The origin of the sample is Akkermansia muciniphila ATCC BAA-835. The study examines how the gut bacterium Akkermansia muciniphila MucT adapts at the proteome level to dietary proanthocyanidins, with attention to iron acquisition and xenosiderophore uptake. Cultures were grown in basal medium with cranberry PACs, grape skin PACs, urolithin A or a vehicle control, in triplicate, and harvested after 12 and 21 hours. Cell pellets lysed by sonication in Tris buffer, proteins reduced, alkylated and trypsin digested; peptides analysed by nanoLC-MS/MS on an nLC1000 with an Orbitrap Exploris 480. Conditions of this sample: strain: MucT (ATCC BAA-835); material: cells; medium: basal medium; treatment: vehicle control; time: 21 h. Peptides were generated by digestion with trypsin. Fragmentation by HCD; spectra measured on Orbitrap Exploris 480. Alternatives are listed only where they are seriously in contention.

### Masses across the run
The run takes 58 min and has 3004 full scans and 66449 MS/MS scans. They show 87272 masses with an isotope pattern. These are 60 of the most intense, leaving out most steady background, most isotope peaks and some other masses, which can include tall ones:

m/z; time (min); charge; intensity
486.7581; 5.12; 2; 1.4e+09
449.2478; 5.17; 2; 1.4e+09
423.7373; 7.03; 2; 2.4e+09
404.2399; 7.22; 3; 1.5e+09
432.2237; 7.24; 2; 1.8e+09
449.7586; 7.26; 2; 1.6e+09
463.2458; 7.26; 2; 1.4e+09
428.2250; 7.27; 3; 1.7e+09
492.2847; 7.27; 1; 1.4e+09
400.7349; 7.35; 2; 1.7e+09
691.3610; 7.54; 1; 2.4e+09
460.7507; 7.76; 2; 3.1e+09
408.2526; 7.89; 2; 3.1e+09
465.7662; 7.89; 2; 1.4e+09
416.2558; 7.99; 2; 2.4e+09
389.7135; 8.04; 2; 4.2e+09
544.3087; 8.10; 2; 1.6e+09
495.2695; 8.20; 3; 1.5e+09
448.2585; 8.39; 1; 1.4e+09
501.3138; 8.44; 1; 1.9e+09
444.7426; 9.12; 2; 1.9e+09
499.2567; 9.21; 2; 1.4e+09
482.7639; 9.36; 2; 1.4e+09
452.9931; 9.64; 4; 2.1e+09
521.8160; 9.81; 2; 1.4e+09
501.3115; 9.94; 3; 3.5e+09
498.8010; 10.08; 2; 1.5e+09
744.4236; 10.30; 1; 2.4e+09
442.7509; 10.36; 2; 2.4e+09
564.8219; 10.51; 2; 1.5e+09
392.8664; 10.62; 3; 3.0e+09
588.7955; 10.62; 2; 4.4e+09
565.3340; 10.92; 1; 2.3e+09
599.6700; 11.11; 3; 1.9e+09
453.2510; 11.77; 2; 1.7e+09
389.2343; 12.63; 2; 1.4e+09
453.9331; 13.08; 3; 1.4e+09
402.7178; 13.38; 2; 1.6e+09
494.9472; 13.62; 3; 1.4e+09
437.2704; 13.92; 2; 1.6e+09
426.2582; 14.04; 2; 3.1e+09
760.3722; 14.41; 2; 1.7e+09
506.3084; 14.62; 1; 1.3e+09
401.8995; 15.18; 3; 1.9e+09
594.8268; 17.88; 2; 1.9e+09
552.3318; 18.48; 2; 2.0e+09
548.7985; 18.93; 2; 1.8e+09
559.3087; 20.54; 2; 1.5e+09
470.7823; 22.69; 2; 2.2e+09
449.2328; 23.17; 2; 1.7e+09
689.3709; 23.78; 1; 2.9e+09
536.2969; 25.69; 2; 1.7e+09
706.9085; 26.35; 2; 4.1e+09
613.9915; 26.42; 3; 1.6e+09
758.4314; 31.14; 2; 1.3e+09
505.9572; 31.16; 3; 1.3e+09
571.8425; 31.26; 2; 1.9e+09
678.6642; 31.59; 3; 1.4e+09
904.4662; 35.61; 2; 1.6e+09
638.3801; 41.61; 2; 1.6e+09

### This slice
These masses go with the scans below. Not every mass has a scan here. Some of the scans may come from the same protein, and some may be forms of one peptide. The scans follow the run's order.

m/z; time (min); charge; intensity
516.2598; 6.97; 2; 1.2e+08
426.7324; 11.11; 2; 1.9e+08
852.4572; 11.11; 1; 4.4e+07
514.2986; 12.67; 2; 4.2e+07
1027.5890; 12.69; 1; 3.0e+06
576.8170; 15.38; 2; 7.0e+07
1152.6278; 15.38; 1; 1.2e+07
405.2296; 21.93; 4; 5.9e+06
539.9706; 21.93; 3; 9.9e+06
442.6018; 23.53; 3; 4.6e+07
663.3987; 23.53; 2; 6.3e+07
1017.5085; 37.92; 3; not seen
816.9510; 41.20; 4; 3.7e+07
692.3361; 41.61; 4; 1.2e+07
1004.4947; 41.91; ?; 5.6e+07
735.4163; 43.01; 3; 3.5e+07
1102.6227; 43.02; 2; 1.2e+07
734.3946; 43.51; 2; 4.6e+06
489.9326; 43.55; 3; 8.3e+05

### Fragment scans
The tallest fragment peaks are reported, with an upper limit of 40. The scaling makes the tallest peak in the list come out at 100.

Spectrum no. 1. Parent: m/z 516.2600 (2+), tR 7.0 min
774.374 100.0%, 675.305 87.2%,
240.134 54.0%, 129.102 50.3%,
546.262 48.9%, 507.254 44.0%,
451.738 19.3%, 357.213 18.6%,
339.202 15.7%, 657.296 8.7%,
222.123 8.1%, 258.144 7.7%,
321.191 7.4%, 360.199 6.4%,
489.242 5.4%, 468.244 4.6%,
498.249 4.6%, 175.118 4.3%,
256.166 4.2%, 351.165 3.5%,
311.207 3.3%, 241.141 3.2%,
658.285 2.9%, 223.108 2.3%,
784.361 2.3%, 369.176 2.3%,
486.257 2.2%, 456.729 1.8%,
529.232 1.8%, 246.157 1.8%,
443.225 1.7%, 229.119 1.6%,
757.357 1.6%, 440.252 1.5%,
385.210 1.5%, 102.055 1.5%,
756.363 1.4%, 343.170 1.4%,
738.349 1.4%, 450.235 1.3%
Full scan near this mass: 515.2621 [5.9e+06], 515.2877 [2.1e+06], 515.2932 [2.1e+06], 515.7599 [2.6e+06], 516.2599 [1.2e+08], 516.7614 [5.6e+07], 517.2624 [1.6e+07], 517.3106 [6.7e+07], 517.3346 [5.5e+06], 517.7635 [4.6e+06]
Leading candidate: EKVEGENAR, probability 0.99
Marked peaks: 774.374 [y7], 675.305 [y6], 240.134 [b2-H2O], 546.262 [y5], 507.254 [precursor-H2O^2+], 451.738 [y8^2+], 357.213 [b3], 339.202 [b3-H2O], 657.296 [y6-H2O], 258.144 [b2], 360.199 [y3], 489.242 [y4], 468.244 [b4-H2O], 175.118 [y1], 658.285 [y6-NH3], 486.257 [b4], 529.232 [y5-NH3], 246.157 [y2], 443.225 [y8-NH3^2+], 229.119 [internal-VE], 102.055 [a1], 756.363 [y7-H2O], 343.170 [y3-NH3]

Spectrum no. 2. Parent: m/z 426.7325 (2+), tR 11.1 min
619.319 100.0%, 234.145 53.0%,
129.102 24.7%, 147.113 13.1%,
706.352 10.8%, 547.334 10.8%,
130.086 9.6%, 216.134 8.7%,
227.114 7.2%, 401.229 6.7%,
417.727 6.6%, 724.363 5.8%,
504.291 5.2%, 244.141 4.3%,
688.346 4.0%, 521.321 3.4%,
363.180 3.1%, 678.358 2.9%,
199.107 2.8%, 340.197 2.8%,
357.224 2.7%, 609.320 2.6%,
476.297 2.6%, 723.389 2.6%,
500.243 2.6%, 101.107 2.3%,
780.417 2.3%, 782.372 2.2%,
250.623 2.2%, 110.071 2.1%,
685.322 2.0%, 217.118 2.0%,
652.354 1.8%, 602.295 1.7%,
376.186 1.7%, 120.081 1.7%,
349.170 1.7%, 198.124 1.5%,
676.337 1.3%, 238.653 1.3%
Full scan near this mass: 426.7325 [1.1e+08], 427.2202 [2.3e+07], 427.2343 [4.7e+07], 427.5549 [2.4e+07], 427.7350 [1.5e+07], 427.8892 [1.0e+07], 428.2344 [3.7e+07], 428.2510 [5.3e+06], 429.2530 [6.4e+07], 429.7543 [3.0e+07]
Leading candidate: SRLFDSK, probability 0.99
Marked peaks: 619.319 [b5], 234.145 [y2], 129.102 [y1-H2O], 147.113 [y1], 706.352 [b6], 130.086 [y1-NH3], 216.134 [y2-H2O], 227.114 [b2-NH3], 417.727 [precursor-H2O^2+], 504.291 [b4], 244.141 [b2], 688.346 [b6-H2O], 678.358 [a6], 340.197 [b3-NH3], 357.224 [b3], 609.320 [y5], 476.297 [a4], 101.107 [imm(K)], 217.118 [y2-NH3], 602.295 [b5-NH3], 376.186 [internal-LFD], 120.081 [imm(F)], 349.170 [y3]
Looks chimeric with: RPFPPGQHGMR (3+), giving 363.180 [y3], 401.229 [b3], 652.354 [b6], 685.322 [y6], 780.417 [b7], 782.372 [y7]

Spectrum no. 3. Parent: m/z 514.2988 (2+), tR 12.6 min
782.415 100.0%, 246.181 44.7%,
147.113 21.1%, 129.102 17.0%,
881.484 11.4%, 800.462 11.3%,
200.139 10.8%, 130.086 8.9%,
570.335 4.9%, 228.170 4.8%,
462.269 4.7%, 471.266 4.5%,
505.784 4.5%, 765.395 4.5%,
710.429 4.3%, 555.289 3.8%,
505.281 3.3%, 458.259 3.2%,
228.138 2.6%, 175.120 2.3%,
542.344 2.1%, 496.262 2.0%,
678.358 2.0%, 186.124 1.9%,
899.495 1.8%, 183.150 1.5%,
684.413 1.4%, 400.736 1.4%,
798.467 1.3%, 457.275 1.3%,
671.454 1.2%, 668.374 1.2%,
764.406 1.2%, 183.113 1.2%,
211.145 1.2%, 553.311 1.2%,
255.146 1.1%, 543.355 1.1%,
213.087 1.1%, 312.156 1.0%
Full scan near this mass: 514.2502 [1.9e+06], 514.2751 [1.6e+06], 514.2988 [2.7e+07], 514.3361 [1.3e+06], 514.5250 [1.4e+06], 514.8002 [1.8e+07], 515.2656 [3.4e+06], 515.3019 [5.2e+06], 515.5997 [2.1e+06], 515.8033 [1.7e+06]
Leading candidate: NLSRVPDVK, probability 0.99
Marked peaks: 782.415 [b7], 246.181 [y2], 147.113 [y1], 129.102 [y1-H2O], 881.484 [b8], 800.462 [y7], 200.139 [a2], 130.086 [y1-NH3], 570.335 [b5], 228.170 [y2-H2O], 471.266 [b4], 505.784 [precursor-NH3^2+], 765.395 [b7-NH3], 458.259 [y4], 542.344 [a5], 400.736 [y7^2+], 457.275 [y8^2+], 764.406 [b7-H2O], 553.311 [b5-NH3], 213.087 [internal-PD], 312.156 [internal-VPD]

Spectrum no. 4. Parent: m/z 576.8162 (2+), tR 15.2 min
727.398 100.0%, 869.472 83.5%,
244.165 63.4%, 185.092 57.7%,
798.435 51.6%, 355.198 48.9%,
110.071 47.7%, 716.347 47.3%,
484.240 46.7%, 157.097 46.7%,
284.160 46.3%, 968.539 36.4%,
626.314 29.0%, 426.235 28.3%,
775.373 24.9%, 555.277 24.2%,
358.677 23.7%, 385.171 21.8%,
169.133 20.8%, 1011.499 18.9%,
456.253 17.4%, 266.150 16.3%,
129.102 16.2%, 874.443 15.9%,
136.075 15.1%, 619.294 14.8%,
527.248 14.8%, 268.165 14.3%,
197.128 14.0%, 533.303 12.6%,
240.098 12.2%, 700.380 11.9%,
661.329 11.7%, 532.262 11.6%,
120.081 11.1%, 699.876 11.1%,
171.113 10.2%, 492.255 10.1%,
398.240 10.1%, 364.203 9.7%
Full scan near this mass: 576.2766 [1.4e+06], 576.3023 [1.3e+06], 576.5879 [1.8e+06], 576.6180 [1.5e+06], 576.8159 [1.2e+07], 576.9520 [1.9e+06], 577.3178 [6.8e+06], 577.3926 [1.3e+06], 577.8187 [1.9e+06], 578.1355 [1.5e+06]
Leading candidate: SPVAAPESAVPK, probability 0.99
Marked peaks: 727.398 [y7], 869.472 [y9], 244.165 [y2], 185.092 [b2], 798.435 [y8], 355.198 [b4], 484.240 [internal-PESAV], 157.097 [a2], 284.160 [b3], 968.539 [y10], 426.235 [b5], 385.171 [internal-APES], 169.133 [internal-PV-CO], 266.150 [b3-H2O], 129.102 [y1-H2O], 268.165 [internal-PVA], 197.128 [internal-PV], 533.303 [y11^2+], 171.113 [internal-VA], 398.240 [a5], 364.203 [y7^2+]
Looks chimeric with: AGFEVRDVHPSHYGR (3+), giving 532.262 [y4], 619.294 [y5], 716.347 [y6], 775.373 [b7], 874.443 [b8], 1011.499 [b9]

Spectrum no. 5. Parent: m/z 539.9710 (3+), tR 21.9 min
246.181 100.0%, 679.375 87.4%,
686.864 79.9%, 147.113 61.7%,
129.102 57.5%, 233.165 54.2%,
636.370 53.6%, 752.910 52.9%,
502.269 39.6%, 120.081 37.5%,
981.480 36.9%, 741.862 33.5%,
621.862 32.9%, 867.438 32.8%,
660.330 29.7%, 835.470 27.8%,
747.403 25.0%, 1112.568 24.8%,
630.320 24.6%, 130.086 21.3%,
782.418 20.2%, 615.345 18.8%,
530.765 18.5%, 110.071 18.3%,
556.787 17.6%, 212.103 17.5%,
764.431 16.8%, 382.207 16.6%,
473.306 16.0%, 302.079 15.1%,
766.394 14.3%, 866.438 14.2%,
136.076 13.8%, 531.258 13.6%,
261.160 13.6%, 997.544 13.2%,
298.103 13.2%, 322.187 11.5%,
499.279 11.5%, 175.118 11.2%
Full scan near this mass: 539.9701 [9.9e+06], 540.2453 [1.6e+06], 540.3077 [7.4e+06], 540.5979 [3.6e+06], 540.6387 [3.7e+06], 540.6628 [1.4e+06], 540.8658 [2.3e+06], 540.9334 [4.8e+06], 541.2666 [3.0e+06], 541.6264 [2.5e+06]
Leading candidate: LFDSKNLSRVPDVK, probability 0.90
Marked peaks: 246.181 [y2], 679.375 [y12^2+], 686.864 [b12^2+], 147.113 [y1], 129.102 [y1-H2O], 233.165 [a2], 752.910 [y13^2+], 120.081 [imm(F)], 621.862 [y11^2+], 130.086 [y1-NH3], 261.160 [b2]

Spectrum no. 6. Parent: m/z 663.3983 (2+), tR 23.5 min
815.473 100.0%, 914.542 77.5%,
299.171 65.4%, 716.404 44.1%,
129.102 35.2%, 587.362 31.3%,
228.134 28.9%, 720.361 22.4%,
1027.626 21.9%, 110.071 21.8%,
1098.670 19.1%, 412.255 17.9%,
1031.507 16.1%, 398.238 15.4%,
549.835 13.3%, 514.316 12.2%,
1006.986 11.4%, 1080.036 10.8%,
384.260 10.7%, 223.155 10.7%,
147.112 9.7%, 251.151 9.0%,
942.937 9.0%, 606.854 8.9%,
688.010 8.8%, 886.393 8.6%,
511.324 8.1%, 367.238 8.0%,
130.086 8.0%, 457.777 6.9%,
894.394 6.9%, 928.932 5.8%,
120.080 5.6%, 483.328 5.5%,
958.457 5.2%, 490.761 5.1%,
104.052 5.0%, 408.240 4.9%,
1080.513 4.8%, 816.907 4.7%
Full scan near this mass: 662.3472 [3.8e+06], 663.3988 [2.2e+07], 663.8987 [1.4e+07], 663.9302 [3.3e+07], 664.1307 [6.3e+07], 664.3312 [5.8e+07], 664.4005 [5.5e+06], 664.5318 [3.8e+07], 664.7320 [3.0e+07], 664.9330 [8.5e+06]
Leading candidate: LNALVVEGGKLGR, probability 0.99
Marked peaks: 815.473 [y8], 914.542 [y9], 299.171 [b3], 716.404 [y7], 587.362 [y6], 228.134 [b2], 1027.626 [y10], 1098.670 [y11], 412.255 [b4], 398.238 [internal-NALV], 549.835 [y11^2+], 514.316 [y10^2+], 384.260 [a4], 606.854 [y12^2+], 511.324 [b5], 457.777 [y9^2+], 483.328 [a5], 408.240 [y8^2+]

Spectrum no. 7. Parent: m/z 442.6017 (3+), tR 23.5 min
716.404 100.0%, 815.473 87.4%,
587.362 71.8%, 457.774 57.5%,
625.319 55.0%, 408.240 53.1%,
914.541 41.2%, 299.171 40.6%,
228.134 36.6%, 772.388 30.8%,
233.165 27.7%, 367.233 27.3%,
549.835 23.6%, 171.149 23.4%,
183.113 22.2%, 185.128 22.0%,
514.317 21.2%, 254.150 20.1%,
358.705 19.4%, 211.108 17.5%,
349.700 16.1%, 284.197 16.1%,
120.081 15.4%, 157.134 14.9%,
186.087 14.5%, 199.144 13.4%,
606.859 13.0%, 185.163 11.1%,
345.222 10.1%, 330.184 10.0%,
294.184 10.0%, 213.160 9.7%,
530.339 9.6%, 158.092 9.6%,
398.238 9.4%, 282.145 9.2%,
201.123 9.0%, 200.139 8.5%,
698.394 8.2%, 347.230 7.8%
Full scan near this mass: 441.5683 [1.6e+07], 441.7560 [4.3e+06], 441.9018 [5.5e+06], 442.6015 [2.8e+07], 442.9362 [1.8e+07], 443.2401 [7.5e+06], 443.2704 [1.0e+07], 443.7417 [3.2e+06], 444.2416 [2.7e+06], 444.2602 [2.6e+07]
Same neutral mass as scan 6, in a different charge state and at about the same time. Shared peaks include scan 6's y7, y8, y8^2+, y9, y9^2+, y10^2+, y11^2+ and y12^2+.
Leading candidate: LNALVVEGGKLGR, probability 0.99
Marked peaks: 716.404 [y7], 815.473 [y8], 587.362 [y6], 457.774 [y9^2+], 408.240 [y8^2+], 914.541 [y9], 299.171 [b3], 228.134 [b2], 549.835 [y11^2+], 171.149 [internal-VV-CO], 185.128 [internal-AL], 514.317 [y10^2+], 358.705 [y7^2+], 211.108 [b2-NH3], 349.700 [y7-H2O^2+], 284.197 [internal-ALV], 157.134 [internal-AL-CO], 186.087 [internal-NA], 199.144 [internal-VV], 606.859 [y12^2+], 185.163 [internal-LV-CO], 345.222 [y3], 294.184 [y6^2+], 213.160 [internal-LV], 530.339 [y5], 158.092 [y1-NH3], 398.238 [internal-NALV], 282.145 [b3-NH3], 200.139 [a2], 698.394 [y7-H2O]

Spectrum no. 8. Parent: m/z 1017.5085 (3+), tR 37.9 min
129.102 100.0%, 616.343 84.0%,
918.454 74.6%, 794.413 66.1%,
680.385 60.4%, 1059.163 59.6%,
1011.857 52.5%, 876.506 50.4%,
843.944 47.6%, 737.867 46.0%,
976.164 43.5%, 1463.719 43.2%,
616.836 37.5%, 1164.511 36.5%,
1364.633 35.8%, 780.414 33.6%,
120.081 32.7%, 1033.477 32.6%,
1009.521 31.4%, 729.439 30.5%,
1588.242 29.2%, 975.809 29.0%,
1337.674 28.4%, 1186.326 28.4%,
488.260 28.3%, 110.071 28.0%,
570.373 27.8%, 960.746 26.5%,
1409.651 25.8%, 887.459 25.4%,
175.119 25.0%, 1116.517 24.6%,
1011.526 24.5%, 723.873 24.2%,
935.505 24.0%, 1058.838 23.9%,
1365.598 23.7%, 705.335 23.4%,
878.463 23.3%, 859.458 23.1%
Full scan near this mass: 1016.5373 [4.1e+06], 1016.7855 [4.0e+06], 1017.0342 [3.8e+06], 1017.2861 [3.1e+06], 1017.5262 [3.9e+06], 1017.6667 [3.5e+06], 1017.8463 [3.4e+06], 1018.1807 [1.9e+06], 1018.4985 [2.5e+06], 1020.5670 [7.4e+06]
Leading candidate: GVKGNRENWPGAAHLVSIMAQMDDNIAR, probability 0.90
Marked peaks: 129.102 [a2], 794.413 [b15^2+], 843.944 [b16^2+], 737.867 [b14^2+], 1463.719 [y13], 1164.511 [y10], 1364.633 [y12], 1033.477 [y9], 1009.521 [b19^2+], 1337.674 [b13], 110.071 [imm(H)], 887.459 [b17^2+], 175.119 [y1], 935.505 [b18-NH3^2+], 878.463 [b17-H2O^2+]

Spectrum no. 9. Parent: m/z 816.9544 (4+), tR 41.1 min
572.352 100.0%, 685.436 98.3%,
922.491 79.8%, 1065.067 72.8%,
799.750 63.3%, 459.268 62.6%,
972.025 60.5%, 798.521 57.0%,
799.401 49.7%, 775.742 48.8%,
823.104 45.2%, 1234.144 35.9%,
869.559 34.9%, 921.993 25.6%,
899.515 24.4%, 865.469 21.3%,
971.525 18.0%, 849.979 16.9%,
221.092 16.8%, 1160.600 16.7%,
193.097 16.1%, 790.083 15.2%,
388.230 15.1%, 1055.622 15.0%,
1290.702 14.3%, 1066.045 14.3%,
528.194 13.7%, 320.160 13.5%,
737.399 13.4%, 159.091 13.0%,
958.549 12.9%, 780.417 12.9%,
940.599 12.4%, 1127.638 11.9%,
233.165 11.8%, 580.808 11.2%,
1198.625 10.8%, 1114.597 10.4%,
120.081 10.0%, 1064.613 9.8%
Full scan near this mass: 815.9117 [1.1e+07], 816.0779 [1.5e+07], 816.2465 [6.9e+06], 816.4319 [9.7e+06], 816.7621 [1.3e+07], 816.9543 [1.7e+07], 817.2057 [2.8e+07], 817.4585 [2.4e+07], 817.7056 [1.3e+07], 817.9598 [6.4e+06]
Leading candidate: LFDSKNLSRVPDVKVVPDAEDAALLLANVR, probability 0.90
Marked peaks: 572.352 [y5], 685.436 [y6], 459.268 [y4], 798.521 [y7], 775.742 [b21^3+], 823.104 [b23^3+], 1234.144 [b23^2+], 869.559 [y8], 899.515 [b16^2+], 849.979 [b15^2+], 388.230 [y3], 1055.622 [y10], 528.194 [internal-PDAED], 737.399 [b20^3+], 940.599 [y9], 233.165 [a2], 1198.625 [b22^2+], 120.081 [imm(F)]

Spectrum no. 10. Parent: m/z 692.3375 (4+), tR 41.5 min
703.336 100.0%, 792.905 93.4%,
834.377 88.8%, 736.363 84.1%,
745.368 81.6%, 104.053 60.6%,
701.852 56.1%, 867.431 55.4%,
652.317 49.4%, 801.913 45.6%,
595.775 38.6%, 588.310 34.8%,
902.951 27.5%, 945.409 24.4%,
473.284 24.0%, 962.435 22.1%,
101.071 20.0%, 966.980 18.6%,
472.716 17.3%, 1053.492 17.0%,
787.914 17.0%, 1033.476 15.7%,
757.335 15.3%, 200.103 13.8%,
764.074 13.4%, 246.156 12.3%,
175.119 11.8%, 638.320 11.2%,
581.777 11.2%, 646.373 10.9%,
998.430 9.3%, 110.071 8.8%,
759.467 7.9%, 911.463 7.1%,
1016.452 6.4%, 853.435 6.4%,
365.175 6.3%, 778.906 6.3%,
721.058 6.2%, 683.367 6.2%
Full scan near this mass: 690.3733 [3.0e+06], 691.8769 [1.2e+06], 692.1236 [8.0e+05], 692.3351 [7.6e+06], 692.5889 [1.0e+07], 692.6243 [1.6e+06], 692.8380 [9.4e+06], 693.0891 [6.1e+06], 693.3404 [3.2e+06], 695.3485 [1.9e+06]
Relative to scan 8, the neutral mass is about 284.18 Da lighter. Recurring here: that scan's y1 and y9. Moved by the same mass, divided by the ion's charge: that scan's b13 to 1053.492 (b10 here), b14^2+ to 595.775 (b11^2+ here), b15^2+ to 652.317 (b12^2+ here), b16^2+ to 701.852 (b13^2+ here), b17^2+ to 745.368 (b14^2+ here).
Leading candidate: GNRENWPGAAHLVSIMAQMDDNIAR, probability 0.99
Marked peaks: 703.336 [y6], 792.905 [b15-H2O^2+], 834.377 [y7], 736.363 [b14-H2O^2+], 745.368 [b14^2+], 104.053 [imm(M)], 701.852 [b13^2+], 867.431 [b16^2+], 652.317 [b12^2+], 801.913 [b15^2+], 595.775 [b11^2+], 588.310 [y5], 902.951 [b17^2+], 945.409 [y8-NH3], 473.284 [y4], 962.435 [y8], 101.071 [imm(Q)], 966.980 [b18^2+], 472.716 [y8-H2O^2+], 1053.492 [b10], 1033.476 [y9], 757.335 [b6], 200.103 [internal-AQ], 246.156 [y2], 175.119 [y1], 638.320 [y18^3+], 110.071 [imm(H)], 1016.452 [y9-NH3]

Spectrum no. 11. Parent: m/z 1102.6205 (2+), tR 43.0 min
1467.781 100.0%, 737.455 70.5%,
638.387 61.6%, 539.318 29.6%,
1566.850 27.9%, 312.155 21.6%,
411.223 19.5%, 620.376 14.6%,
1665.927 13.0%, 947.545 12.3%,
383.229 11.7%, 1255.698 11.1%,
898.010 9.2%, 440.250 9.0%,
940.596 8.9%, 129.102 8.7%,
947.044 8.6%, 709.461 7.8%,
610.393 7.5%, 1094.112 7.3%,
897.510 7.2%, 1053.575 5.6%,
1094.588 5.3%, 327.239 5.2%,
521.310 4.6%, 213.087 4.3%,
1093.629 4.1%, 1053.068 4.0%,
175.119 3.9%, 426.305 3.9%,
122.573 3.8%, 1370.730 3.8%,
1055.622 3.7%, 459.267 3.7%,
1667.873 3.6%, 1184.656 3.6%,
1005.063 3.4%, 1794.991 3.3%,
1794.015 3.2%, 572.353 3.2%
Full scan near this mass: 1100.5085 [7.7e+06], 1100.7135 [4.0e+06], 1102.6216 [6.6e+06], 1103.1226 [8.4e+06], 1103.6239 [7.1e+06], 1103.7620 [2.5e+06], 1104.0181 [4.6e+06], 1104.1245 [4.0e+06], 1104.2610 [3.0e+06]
Relative to scan 9, this peptide measures about 1060.56 Da lighter. Recurring here: scan 9's y4, y5, y9 and y10.
Leading candidate: VPDVKVVPDAEDAALLLANVR, probability 0.99
Marked peaks: 1467.781 [y14], 737.455 [b7], 638.387 [b6], 539.318 [b5], 1566.850 [y15], 312.155 [b3], 411.223 [b4], 620.376 [b6-H2O], 1665.927 [y16], 947.545 [y18^2+ M+1], 383.229 [a4], 1255.698 [y12], 898.010 [y17^2+ M+1], 440.250 [internal-PDVK], 940.596 [y9], 947.044 [y18^2+], 709.461 [a7], 610.393 [a6], 1094.112 [precursor-NH3^2+], 897.510 [y17^2+], 327.239 [internal-VKV], 521.310 [b5-H2O], 213.087 [internal-PD], 175.119 [y1], 426.305 [internal-VKVV], 1370.730 [y13], 1055.622 [y10], 459.267 [y4], 1184.656 [y11], 1794.015 [y17], 572.353 [y5]

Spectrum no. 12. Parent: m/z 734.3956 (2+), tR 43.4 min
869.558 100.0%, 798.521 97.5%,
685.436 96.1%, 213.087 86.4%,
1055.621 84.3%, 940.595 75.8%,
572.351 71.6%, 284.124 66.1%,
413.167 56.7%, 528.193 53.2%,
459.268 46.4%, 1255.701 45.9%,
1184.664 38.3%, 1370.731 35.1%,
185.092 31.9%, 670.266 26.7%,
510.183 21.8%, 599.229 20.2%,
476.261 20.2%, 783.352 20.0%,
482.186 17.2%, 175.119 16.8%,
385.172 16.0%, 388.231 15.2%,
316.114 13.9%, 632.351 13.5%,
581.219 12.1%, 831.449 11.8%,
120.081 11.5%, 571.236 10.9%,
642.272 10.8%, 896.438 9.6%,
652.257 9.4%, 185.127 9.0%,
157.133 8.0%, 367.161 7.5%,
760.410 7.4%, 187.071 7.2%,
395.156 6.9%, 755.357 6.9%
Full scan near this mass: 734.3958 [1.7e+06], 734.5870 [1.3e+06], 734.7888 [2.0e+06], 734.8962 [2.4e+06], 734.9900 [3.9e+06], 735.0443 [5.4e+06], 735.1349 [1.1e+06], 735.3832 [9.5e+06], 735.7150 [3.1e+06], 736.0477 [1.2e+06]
Relative to scan 11, this peptide measures about 736.45 Da lighter. The peaks in common include scan 11's y1, y4, y5, y9, y10, y11, y12 and y13.
Leading candidate: PDAEDAALLLANVR, probability 0.99
Marked peaks: 869.558 [y8], 798.521 [y7], 685.436 [y6], 213.087 [b2], 1055.621 [y10], 940.595 [y9], 572.351 [y5], 284.124 [b3], 413.167 [b4], 528.193 [b5], 459.268 [y4], 1255.701 [y12], 1184.664 [y11], 1370.731 [y13], 185.092 [a2], 670.266 [b7], 510.183 [b5-H2O], 599.229 [b6], 783.352 [b8], 175.119 [y1], 385.172 [a4], 388.231 [y3], 316.114 [internal-DAE], 581.219 [b6-H2O], 571.236 [a6], 642.272 [a7], 896.438 [b9], 652.257 [b7-H2O], 185.127 [internal-AL], 157.133 [internal-AL-CO], 187.071 [internal-DA], 395.156 [b4-H2O], 755.357 [a8]

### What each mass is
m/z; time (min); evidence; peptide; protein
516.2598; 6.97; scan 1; EKVEGENAR; Uncharacterized protein (B2ULS6)
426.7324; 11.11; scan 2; SRLFDSK; Uncharacterized protein (B2ULS6)
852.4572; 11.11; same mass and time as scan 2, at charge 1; SRLFDSK; Uncharacterized protein (B2ULS6)
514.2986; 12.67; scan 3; NLSRVPDVK; Uncharacterized protein (B2ULS6)
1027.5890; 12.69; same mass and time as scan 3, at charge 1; NLSRVPDVK; Uncharacterized protein (B2ULS6)
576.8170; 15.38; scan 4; SPVAAPESAVPK; Uncharacterized protein (B2ULS6)
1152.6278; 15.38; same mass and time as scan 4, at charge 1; SPVAAPESAVPK; Uncharacterized protein (B2ULS6)
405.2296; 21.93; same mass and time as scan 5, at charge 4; LFDSKNLSRVPDVK; Uncharacterized protein (B2ULS6)
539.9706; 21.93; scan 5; LFDSKNLSRVPDVK; Uncharacterized protein (B2ULS6)
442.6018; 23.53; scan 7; LNALVVEGGKLGR; Uncharacterized protein (B2ULS6)
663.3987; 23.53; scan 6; LNALVVEGGKLGR; Uncharacterized protein (B2ULS6)
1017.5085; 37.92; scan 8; GVKGNRENWPGAAHLVSIMAQMDDNIAR; Uncharacterized protein (B2ULS6)
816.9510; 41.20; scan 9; LFDSKNLSRVPDVKVVPDAEDAALLLANVR; Uncharacterized protein (B2ULS6)
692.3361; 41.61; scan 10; GNRENWPGAAHLVSIMAQMDDNIAR; Uncharacterized protein (B2ULS6)
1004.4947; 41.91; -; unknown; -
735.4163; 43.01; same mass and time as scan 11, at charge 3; VPDVKVVPDAEDAALLLANVR; Uncharacterized protein (B2ULS6)
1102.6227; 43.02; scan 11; VPDVKVVPDAEDAALLLANVR; Uncharacterized protein (B2ULS6)
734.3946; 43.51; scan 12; PDAEDAALLLANVR; Uncharacterized protein (B2ULS6)
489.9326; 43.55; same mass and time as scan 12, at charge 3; PDAEDAALLLANVR; Uncharacterized protein (B2ULS6)

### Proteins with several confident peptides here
- Scans 1, 2, 3, 4, 5, 6, 7, 8, 9, 10, 11 and 12: 11 peptides of Uncharacterized protein (Amuc_0126, B2ULS6). These scans cover residues 229-240 and 336-417 of its 769 residues.